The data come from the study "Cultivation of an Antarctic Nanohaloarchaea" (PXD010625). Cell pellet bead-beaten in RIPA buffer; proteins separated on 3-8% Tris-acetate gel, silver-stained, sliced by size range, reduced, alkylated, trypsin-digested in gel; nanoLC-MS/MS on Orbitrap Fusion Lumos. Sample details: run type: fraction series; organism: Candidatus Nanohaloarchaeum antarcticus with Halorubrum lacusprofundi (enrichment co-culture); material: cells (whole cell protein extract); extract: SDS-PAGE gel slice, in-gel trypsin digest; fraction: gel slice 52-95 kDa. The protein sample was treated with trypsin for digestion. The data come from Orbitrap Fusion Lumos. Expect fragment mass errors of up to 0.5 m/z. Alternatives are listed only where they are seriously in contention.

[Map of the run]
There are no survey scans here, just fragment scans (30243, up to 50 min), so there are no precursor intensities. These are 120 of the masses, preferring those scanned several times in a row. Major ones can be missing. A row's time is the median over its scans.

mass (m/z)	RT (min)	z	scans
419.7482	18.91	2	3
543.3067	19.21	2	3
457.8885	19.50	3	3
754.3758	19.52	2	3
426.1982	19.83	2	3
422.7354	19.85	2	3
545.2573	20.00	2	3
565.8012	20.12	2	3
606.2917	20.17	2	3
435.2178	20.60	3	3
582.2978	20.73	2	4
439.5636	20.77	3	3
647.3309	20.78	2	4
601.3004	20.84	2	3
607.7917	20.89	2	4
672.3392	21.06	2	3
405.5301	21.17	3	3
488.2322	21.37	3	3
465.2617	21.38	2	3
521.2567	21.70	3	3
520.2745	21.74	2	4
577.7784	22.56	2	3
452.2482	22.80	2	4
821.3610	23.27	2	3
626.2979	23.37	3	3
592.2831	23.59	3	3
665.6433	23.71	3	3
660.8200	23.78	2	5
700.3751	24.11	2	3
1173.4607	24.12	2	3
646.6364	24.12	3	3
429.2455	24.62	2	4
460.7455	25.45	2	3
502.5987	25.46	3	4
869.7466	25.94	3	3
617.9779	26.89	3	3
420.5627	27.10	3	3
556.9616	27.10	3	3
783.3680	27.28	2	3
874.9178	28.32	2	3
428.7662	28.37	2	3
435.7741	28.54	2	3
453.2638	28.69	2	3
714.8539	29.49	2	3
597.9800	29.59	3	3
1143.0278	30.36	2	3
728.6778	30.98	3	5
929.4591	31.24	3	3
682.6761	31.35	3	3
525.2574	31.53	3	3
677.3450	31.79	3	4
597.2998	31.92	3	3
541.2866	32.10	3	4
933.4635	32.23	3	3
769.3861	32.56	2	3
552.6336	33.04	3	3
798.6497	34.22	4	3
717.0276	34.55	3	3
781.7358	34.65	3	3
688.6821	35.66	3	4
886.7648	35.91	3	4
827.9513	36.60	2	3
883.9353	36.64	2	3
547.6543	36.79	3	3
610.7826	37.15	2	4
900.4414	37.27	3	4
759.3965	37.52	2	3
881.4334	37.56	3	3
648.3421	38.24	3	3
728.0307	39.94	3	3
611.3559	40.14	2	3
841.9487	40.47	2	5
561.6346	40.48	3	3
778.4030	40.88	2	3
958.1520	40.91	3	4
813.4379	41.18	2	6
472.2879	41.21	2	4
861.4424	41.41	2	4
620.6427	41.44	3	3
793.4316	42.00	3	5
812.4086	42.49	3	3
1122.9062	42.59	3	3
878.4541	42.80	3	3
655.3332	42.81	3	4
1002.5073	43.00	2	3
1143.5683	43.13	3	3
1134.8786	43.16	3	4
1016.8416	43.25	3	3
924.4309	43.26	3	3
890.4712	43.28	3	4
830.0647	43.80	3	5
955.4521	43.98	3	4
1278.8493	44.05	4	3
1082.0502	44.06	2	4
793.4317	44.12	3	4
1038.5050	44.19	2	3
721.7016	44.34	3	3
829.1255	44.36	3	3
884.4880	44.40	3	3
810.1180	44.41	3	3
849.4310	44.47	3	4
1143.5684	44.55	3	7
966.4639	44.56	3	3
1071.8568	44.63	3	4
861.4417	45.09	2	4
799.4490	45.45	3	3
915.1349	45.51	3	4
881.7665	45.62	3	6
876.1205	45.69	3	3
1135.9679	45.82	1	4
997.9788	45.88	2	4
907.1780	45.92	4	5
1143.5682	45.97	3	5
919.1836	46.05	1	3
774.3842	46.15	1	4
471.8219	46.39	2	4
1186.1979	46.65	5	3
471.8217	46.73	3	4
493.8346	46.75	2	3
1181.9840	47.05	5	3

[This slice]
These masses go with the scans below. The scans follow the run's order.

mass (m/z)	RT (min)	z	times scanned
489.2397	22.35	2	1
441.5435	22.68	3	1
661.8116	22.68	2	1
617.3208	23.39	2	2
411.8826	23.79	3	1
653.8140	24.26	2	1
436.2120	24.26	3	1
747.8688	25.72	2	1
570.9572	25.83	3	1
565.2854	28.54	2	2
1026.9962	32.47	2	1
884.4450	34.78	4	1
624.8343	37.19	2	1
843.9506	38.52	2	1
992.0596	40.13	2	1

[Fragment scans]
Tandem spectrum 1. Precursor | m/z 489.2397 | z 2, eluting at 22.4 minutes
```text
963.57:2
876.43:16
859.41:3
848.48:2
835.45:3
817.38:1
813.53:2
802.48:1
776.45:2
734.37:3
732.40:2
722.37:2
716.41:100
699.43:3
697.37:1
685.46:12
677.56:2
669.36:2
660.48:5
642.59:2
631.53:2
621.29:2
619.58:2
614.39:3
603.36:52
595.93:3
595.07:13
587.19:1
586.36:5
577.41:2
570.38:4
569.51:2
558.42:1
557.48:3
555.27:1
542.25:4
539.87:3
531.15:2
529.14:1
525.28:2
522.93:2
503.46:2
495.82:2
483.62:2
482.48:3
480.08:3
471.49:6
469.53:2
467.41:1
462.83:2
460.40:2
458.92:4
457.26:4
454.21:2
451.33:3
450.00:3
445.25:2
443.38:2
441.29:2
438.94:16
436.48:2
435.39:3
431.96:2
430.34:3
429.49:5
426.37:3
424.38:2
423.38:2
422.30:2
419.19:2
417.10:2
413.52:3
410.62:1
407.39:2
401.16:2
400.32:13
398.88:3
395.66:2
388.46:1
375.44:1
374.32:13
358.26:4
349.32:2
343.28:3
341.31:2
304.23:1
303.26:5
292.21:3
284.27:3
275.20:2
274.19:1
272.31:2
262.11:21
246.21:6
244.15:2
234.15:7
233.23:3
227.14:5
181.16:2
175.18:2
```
Annotated peaks: y2 246.21; y3 303.26; y4 374.32; y6 603.36; y7 716.41; y8 876.43; y8++ 438.94; b2 262.11; y7-NH3 699.43; y8-NH3 859.41; b2-H2O 244.15; a2 234.15; y4 iso1 375.44
Call: TC[Carbamidomethyl]INDAGVK
Probability correct: 0.90

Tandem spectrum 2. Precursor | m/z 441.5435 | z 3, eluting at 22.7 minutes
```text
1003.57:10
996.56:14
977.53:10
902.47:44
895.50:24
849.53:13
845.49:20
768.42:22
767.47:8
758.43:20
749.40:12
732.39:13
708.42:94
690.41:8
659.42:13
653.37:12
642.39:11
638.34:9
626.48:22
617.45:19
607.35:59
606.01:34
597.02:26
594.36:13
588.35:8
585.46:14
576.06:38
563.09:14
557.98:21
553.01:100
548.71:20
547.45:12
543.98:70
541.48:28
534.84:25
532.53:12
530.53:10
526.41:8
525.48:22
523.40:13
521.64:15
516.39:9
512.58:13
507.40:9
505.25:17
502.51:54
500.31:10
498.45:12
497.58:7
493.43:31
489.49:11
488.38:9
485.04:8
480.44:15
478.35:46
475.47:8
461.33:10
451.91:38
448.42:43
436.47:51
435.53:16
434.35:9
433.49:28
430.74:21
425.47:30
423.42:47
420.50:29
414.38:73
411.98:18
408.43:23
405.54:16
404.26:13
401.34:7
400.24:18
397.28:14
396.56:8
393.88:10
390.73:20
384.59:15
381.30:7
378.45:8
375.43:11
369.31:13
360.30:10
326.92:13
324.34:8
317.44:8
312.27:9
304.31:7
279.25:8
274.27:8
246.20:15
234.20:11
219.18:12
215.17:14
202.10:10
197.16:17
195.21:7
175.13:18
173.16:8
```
Annotated peaks: y1 175.13; y2 274.27; y4 478.35; y5 607.35; y5++ 304.31; y6 708.42; y9 1003.57; y9++ 502.51; y10++ 553.01; y11++ 626.48; b2 219.18; b10++ 525.48; y3-NH3 404.26; y4-NH3 461.33; b8-H2O++ or y7-H2O++ 414.38; y7++ or b8++ 423.42; y8++ or b9++ 451.91; y7 or b8 845.49; y8 or b9 902.47
Call: AM[Oxidation]TTGHTEGFVR
Probability correct: 0.99

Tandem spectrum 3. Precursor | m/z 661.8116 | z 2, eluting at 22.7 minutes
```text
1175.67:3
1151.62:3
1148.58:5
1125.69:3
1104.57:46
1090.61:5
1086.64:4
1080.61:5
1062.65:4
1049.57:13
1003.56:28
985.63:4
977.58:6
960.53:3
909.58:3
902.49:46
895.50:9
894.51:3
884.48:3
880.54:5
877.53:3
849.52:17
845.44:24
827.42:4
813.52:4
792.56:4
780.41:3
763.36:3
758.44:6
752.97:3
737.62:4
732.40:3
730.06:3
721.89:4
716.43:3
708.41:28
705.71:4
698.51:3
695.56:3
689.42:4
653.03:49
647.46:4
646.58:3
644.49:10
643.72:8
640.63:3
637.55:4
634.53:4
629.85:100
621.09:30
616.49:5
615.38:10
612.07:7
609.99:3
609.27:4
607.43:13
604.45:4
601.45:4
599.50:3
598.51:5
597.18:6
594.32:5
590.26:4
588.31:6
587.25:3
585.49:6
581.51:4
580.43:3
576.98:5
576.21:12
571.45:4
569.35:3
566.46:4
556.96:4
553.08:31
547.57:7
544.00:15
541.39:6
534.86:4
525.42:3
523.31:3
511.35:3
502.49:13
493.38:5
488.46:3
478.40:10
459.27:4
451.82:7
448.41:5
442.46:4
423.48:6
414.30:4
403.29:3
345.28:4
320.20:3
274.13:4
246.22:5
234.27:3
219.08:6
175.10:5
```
The same neutral mass as scan 2, at another charge and at about the same time. Recurring here: that scan's b2, y4, y5, y6, y9, y9++ and y10++.
Annotated peaks: y4 478.40; y5 607.43; y6 708.41; y9 1003.56; y9++ 502.49; y10 1104.57; y10++ 553.08; b2 219.08; b3 320.20; b6 615.38; b7 716.43; b10 1049.57; b11 1148.58; y9-H2O 985.63; y10-H2O 1086.64; y10-H2O++ 544.00; b8 or y7 845.44; y8 or b9 902.49; parent-H2O++ 653.03; b6 iso1 616.49
Call: AM[Oxidation]TTGHTEGFVR
Probability correct: 0.99

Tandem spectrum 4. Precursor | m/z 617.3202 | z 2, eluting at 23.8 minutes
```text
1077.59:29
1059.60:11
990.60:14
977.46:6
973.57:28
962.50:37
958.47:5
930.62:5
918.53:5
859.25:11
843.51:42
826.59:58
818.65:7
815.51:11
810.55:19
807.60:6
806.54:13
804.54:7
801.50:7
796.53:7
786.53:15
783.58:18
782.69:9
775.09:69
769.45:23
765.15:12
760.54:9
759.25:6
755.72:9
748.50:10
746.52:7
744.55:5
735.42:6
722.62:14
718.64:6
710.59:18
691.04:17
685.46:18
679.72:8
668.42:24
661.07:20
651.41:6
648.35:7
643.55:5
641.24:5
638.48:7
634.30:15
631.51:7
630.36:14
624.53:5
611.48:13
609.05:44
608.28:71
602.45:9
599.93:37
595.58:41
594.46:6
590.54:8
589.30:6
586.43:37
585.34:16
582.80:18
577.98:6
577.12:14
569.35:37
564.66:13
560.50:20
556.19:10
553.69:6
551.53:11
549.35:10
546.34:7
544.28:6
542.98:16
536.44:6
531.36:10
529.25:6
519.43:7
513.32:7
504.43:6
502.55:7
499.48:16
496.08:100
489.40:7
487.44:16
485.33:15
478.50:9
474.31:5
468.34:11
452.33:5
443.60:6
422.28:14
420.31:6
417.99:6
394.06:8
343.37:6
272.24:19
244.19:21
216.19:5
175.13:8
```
Annotated peaks: y1 175.13; y2 272.24; y4 485.33; y5 586.43; y6 685.46; y6++ 343.37; y7 786.53; y8 843.51; y8++ 422.28; y9 990.60; y9++ 496.08; y10++ 560.50; b3 244.19; b6 549.35; b7 648.35; b9 806.54; b10 962.50; b11 1059.60; y4-NH3 468.34; y5-NH3 569.35; y6-NH3 668.42; y7-NH3 769.45; y9-NH3 973.57; b6-H2O 531.36; b7-H2O 630.36; a3 216.19; a5 420.31; parent-H2O++ 608.28; b7-H2O iso1 631.51; b9 iso1 807.60
Call: GGEFGTVTGRPR
Probability correct: 0.99

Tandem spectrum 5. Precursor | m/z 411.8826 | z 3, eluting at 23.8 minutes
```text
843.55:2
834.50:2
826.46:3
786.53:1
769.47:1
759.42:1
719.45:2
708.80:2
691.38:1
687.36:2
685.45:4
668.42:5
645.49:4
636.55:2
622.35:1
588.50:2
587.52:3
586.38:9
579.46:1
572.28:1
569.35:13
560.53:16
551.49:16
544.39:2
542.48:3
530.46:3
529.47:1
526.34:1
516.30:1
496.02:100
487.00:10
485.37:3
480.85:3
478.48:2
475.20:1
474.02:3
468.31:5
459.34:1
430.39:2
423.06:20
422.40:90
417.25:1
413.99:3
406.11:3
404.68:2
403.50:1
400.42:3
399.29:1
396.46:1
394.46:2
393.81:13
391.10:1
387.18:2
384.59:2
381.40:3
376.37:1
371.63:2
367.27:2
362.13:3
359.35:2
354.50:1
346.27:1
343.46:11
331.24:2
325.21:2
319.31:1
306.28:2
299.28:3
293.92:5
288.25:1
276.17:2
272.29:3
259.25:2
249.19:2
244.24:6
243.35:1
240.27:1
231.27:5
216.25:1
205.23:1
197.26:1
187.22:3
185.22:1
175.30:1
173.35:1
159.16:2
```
The same neutral mass as scan 4, in a different charge state and at about the same time. Shared peaks include scan 4's y4, y5, y6, y6++, y8, y8++, y9++ and y10++.
Annotated peaks: y2 272.29; y4 485.37; y5 586.38; y5++ 293.92; y6 685.45; y6++ 343.46; y7++ 393.81; y8 843.55; y8++ 422.40; y9++ 496.02; y10++ 560.53; b3 244.24; b11++ 530.46; y4-NH3 468.31; y5-NH3 569.35; y6-NH3 668.42; y9-H2O++ 487.00; y10-H2O++ 551.49; y5 iso1 587.52
Call: GGEFGTVTGRPR
Probability correct: 0.99

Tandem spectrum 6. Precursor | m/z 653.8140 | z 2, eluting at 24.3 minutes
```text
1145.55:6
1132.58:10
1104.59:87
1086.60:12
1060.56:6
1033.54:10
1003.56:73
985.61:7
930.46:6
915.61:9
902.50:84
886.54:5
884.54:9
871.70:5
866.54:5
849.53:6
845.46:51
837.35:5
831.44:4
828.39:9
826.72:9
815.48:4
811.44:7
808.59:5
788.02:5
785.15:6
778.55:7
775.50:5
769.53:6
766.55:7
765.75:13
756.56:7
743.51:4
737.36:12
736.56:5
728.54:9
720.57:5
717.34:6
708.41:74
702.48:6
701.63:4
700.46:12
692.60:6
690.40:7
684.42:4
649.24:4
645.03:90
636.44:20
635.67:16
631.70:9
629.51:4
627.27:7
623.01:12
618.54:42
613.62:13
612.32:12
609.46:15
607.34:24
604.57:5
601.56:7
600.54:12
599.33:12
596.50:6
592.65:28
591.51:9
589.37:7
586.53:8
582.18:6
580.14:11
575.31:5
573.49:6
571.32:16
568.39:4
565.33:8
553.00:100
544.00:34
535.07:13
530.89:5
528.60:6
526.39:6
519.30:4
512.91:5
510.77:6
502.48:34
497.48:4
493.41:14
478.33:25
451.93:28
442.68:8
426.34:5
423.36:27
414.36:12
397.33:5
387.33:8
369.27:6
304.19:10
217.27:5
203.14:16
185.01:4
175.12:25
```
Against scan 3, this peptide measures about 16.00 Da lighter. Shared peaks include that scan's y4, y5, y6, y9, y9++, y10 and y10++. Moved by the same mass: that scan's b2 to 203.14, b3 to 304.19, b6 to 599.33, b7 to 700.46, b10 to 1033.54.
Annotated peaks: y4 478.33; y5 607.34; y6 708.41; y7 845.46; y7++ 423.36; y8 902.50; y8++ 451.93; y9 1003.56; y9++ 502.48; y10 1104.59; y10++ 553.00; y11++ 618.54; b2 203.14; b3 304.19; b6 599.33; b7 700.46; b9 886.54; b10 1033.54; b11 1132.58; y5-H2O 589.37; y6-H2O 690.40; y7-H2O++ 414.36; y9-H2O 985.61; y9-H2O++ 493.41; y10-H2O 1086.60; y10-H2O++ 544.00; y11-H2O++ 609.46; b4-H2O 387.33; b8-H2O 811.44; a6 571.32; y1 or a2 175.12; parent-H2O++ 645.03; b7 iso1 701.63
Call: AMTTGHTEGFVR
Probability correct: 0.99

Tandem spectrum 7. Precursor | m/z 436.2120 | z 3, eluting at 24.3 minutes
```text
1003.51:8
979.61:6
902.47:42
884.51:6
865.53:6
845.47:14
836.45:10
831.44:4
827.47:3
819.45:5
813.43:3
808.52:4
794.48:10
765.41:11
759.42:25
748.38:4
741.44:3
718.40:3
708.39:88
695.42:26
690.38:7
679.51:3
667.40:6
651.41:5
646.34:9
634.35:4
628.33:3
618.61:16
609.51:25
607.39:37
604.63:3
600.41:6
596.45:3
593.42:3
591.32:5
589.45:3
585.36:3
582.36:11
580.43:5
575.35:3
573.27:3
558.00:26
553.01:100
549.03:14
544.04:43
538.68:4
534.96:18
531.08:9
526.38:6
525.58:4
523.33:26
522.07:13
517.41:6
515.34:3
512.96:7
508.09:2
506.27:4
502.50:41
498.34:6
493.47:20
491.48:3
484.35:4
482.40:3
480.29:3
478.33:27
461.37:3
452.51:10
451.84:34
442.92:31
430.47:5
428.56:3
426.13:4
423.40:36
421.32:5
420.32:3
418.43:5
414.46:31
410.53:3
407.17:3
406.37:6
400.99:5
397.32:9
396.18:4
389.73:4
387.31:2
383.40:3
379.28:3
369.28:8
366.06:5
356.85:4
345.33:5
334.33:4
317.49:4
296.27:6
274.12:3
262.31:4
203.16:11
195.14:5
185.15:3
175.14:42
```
Same neutral mass as scan 6, at another charge and at about the same time. Recurring here: scan 6's y7, y7++, y8, y8++, y9, y9++, y10++ and y11++.
Annotated peaks: y1 175.14; y3 421.32; y4 478.33; y5 607.39; y6 708.39; y7 845.47; y7++ 423.40; y8 902.47; y8++ 451.84; y9 1003.51; y9++ 502.50; y10++ 553.01; y10+++ 369.28; y11++ 618.61; b2 203.16; y8-H2O++ 442.92; y9-H2O++ 493.47; y11-H2O++ 609.51; b2-H2O 185.15; b11-H2O++ 558.00
Call: AMTTGHTEGFVR
Probability correct: 0.99

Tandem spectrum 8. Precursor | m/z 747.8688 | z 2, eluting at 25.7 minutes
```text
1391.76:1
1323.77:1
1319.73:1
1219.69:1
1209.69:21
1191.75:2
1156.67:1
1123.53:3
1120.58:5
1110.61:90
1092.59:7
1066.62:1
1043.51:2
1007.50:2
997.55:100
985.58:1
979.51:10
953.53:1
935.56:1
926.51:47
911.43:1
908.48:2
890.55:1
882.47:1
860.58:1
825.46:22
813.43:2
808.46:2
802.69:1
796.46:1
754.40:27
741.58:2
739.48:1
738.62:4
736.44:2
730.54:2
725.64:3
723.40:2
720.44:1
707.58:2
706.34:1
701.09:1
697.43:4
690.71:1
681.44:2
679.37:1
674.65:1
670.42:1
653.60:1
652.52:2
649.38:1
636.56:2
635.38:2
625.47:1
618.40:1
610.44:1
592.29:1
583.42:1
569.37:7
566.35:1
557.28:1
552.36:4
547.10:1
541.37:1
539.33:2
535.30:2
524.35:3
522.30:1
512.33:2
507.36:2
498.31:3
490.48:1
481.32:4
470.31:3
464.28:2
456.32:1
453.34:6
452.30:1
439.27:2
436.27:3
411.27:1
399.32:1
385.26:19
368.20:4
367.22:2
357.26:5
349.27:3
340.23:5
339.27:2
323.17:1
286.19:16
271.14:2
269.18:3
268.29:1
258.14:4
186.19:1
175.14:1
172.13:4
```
Annotated peaks: y3 349.27; y4 512.33; y6 697.43; y7 754.40; y8 825.46; y9 926.51; y10 997.55; y11 1110.61; y12 1209.69; b2 172.13; b3 286.19; b4 385.26; b5 498.31; y8-NH3 808.46; y10-H2O 979.51; y11-H2O 1092.59; b3-NH3 269.18; b4-H2O 367.22; b4-NH3 368.20; b5-NH3 481.32; b7-H2O 652.52; b8-H2O 723.40; a3 258.14; a4 357.26; a5 470.31; b7-H2O iso1 653.60
Call: NGNVIATAGQGYSSR
Probability correct: 0.99

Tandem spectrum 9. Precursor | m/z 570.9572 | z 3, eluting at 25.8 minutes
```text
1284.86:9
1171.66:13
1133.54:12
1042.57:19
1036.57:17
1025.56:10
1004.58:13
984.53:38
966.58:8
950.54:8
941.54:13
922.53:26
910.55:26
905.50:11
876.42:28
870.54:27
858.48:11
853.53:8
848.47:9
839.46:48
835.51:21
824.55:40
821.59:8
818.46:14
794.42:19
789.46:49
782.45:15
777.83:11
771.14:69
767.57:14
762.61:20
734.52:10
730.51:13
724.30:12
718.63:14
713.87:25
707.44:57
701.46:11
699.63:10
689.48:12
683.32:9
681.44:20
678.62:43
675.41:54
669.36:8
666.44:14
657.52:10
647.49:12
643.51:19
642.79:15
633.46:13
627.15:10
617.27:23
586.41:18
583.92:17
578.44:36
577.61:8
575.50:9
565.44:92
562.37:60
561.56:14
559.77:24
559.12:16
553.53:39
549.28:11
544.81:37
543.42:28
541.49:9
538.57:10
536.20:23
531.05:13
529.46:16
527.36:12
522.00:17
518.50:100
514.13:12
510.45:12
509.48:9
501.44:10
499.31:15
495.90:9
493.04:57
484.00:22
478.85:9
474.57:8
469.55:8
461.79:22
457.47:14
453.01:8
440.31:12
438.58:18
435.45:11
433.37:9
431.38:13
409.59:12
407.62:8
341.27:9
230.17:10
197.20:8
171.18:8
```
Annotated peaks: y3 431.38; y4 578.44; y5 707.44; y6 835.51; y7 922.53; y7++ 461.79; y8 1036.57; y9++ 575.50; b3 433.37; b4 562.37; b5 675.41; b6 789.46; b7 876.42; b8 1004.58; b9 1133.54; y5-H2O 689.48; y7-H2O++ 453.01; b7-H2O 858.48
Call: RFEELNSQEFQKR
Probability correct: 0.99

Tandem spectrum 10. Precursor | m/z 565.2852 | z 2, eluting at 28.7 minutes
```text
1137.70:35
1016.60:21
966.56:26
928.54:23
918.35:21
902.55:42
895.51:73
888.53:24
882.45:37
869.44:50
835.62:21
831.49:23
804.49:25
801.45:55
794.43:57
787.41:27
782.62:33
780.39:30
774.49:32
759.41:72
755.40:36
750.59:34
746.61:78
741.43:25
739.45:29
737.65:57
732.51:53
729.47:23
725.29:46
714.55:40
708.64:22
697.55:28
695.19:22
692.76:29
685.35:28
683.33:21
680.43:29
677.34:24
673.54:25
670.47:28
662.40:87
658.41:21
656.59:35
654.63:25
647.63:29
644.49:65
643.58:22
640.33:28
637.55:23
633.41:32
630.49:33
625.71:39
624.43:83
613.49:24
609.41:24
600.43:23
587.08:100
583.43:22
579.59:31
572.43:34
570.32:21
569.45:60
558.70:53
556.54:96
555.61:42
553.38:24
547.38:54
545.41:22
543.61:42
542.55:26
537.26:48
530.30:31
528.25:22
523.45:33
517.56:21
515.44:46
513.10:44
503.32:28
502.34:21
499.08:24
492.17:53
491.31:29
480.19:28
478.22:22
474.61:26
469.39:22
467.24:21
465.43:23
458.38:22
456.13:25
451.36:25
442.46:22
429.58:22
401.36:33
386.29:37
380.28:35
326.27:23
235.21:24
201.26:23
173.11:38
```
Annotated peaks: no ion series assigned
Call: unassigned

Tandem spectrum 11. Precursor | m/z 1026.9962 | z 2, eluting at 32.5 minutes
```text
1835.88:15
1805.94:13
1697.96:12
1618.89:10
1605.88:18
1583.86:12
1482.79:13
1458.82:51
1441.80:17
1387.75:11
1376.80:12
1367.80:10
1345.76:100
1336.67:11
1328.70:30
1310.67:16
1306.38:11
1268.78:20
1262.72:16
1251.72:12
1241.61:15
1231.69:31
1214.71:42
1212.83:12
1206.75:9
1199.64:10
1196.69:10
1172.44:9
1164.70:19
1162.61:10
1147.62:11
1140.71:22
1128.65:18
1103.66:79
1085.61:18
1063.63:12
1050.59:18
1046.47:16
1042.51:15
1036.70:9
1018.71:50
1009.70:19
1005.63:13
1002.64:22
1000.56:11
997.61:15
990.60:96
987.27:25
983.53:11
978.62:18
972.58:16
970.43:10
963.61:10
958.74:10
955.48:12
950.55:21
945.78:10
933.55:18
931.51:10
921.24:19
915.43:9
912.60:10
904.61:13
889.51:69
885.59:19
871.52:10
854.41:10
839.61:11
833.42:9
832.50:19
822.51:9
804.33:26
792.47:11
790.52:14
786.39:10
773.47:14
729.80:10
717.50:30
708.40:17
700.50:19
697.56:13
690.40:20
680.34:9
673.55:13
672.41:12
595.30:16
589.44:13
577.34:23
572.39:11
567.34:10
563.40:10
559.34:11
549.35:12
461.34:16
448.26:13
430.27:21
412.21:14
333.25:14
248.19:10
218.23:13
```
Annotated peaks: y4 461.34; y5 589.44; y6 717.50; y7 832.50; y8 889.51; y9 990.60; y10 1103.66; y11 1231.69; y12 1345.76; y12++ 673.55; y13 1458.82; y14 1605.88; y16++ 904.61; y18++ 983.53; b5 448.26; b6 595.30; b7 708.40; b8 822.51; b9 950.55; b10 1063.63; b11 1164.70; b13 1336.67; b17 1835.88; y5-NH3 572.39; y8-H2O 871.52; y9-H2O 972.58; y10-H2O 1085.61; y11-NH3 1214.71; y12-NH3 1328.70; y13-NH3 1441.80; b5-H2O 430.27; b6-H2O 577.34; b7-H2O 690.40; b8-H2O 804.33; b9-NH3 933.55; b10-NH3 1046.47; b11-NH3 1147.62; a6 567.34; a7 680.34; y2 or a3 218.23; b4 or y3 333.25; y7 iso1 833.42
Call: SGTSDFLNQLTGDQQKDAK
Probability correct: 0.99

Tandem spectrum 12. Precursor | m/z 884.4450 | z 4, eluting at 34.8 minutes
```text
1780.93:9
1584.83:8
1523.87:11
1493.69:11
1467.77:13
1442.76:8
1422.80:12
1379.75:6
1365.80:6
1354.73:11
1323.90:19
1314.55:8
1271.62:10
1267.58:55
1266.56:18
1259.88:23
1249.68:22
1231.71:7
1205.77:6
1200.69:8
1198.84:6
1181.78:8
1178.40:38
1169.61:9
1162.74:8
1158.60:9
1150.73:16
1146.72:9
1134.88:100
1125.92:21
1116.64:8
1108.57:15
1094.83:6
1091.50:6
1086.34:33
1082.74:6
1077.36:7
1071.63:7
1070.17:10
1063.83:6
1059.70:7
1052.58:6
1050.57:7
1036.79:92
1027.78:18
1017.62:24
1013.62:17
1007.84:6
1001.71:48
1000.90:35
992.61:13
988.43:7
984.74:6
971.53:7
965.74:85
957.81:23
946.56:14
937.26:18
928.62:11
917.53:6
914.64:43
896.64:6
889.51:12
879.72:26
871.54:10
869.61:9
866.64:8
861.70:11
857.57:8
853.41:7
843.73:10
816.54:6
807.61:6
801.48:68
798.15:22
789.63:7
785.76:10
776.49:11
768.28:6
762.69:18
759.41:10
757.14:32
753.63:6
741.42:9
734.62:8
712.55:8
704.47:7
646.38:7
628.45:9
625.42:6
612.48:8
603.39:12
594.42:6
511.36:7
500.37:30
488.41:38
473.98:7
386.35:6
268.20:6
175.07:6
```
Annotated peaks: y1 175.07; y5 488.41; y6 603.39; y7 704.47; y8 801.48; y9 914.64; y10 1013.62; y11 1150.73; y13 1365.80; y14 1422.80; y15 1523.87; y15++ 762.69; y16++ 798.15; y17++ 879.72; y18++ 937.26; y19++ 965.74; y20++ 1000.90; y21++ 1036.79; y22++ 1086.34; y23++ 1134.88; y23+++ 757.14; y24++ 1178.40; y24+++ 785.76; y25++ 1259.88; y27++ 1323.90; b4 386.35; b8 776.49; b9 889.51; b10 946.56; b11 1017.62; b13 1267.58; y9-H2O 896.64; y21-H2O++ 1027.78; b8-NH3 759.41; b9-H2O 871.54; b12-H2O 1162.74; b13-H2O 1249.68
Call: ISNAGSVFLGAYSPVAAGDYATGTNHVLPTN[Deamidated]GGAKR
Probability correct: 0.98

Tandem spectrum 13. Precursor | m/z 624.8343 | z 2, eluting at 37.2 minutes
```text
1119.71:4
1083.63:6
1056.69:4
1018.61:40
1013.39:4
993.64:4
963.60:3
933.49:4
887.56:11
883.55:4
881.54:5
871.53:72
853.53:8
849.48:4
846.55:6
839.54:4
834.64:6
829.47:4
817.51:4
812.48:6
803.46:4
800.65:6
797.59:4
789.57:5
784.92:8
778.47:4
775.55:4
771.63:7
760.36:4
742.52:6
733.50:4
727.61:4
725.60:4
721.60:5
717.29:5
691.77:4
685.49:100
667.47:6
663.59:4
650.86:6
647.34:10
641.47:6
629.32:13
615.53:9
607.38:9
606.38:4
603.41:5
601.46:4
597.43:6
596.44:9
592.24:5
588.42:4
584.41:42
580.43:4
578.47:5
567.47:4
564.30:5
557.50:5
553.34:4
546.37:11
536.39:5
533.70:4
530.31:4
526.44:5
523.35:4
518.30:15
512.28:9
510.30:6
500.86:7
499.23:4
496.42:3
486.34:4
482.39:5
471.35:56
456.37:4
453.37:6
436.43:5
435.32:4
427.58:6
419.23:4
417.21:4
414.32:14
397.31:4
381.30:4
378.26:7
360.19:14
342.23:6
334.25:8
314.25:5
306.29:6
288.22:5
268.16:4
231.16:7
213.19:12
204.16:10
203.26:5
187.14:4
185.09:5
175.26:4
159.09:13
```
Annotated peaks: y2 204.16; y4 414.32; y5 471.35; y6 584.41; y7 685.49; y8 871.53; y9 1018.61; y10 1119.71; b2 231.16; b3 378.26; b4 564.30; b6 778.47; y2-NH3 187.14; y4-NH3 397.31; y7-H2O 667.47; y7-H2O++ 334.25; y8-H2O 853.53; b2-H2O 213.19; b3-H2O 360.19; b4-H2O 546.37; b5-H2O 647.34; b6-H2O 760.36; b7-H2O 817.51; a4 536.39; imm(W) 159.09
Call: ETFWTIGPIGK
Probability correct: 0.99

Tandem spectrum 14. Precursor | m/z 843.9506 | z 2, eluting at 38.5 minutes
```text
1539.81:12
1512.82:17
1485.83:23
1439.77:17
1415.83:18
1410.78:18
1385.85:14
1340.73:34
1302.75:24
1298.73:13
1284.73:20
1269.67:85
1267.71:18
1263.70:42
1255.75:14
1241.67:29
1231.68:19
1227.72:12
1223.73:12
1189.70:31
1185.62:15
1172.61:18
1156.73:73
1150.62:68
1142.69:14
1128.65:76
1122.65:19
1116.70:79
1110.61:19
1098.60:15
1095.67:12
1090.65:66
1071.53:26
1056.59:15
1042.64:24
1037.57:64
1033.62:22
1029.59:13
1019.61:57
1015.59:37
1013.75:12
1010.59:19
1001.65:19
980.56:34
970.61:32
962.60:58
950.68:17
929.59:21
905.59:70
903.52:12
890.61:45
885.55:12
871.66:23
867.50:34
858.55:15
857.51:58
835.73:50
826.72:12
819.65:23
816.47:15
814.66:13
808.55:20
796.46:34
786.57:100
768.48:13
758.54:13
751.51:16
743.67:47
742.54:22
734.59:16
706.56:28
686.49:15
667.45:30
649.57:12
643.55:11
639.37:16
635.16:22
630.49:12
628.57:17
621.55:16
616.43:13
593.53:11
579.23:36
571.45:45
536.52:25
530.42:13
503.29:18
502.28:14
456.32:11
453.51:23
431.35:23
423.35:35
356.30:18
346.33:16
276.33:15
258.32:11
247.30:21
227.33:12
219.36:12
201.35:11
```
Annotated peaks: y2 276.33; y4 502.28; y5 630.49; y6 758.54; y7 871.66; y9 1116.70; y10 1231.68; y10++ 616.43; y11 1302.75; y12 1415.83; y13++ 786.57; b4 456.32; b5 571.45; b7 816.47; b8 929.59; b10 1185.62; b11 1298.73; b13 1512.82; y9-H2O 1098.60; b6-H2O 667.45
Call: DRIADNMLQQLLTR
Probability correct: 0.50
Lower-ranked matches: DRIADNMLQQILTR, probability 0.50
Mass alone cannot separate the I and L versions.

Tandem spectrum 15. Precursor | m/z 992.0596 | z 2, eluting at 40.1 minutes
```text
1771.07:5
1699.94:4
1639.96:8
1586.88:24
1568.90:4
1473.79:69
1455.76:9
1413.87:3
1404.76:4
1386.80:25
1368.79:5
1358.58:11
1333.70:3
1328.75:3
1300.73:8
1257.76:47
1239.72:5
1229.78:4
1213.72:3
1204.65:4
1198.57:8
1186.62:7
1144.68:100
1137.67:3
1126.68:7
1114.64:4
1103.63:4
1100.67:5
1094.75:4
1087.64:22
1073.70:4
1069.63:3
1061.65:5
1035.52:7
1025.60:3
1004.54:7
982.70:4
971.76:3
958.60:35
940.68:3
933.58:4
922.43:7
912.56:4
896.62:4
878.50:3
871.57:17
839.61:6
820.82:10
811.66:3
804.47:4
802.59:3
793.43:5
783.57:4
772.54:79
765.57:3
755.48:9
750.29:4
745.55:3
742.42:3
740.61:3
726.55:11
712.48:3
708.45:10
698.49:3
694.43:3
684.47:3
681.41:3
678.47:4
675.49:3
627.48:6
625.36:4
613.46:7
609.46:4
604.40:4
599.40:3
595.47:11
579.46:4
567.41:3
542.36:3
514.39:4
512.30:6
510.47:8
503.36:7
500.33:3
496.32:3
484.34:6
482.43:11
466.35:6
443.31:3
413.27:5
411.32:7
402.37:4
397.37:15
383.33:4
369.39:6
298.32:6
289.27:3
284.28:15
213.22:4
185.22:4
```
Annotated peaks: y2 289.27; y3 402.37; y4 503.36; y5 604.40; y6 675.49; y7 772.54; y8 871.57; y9 958.60; y10 1087.64; y11 1144.68; y12 1257.76; y13 1386.80; y14 1473.79; y15 1586.88; y16 1699.94; y17 1771.07; b2 213.22; b3 284.28; b4 397.37; b5 510.47; b7 726.55; b8 839.61; b9 896.62; b10 1025.60; y7-NH3 755.48; y9-H2O 940.68; y10-H2O 1069.63; y11-H2O 1126.68; y12-H2O 1239.72; y13-H2O 1368.79; y14-H2O 1455.76; y15-H2O 1568.90; b6-H2O 579.46; b7-H2O 708.45; b11-H2O 1094.75; a2 185.22; a4 369.39; a5 482.43; a7 698.49; a8 811.66
Call: VIALLSELGESVPATTINR
Probability correct: 0.99

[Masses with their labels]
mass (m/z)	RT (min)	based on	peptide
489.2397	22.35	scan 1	TC[Carbamidomethyl]INDAGVK
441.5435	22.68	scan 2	AM[Oxidation]TTGHTEGFVR
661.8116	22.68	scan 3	AM[Oxidation]TTGHTEGFVR
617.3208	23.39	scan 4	GGEFGTVTGRPR
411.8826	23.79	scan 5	GGEFGTVTGRPR
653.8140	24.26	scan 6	AMTTGHTEGFVR
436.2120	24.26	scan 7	AMTTGHTEGFVR
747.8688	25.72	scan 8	NGNVIATAGQGYSSR
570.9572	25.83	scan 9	RFEELNSQEFQKR
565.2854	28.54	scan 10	unassigned
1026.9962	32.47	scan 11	SGTSDFLNQLTGDQQKDAK
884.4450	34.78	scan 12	ISNAGSVFLGAYSPVAAGDYATGTNHVLPTN[Deamidated]GGAKR
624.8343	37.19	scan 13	ETFWTIGPIGK
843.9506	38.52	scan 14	DRIADNMLQQLLTR (I or L uncertain)
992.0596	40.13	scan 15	VIALLSELGESVPATTINR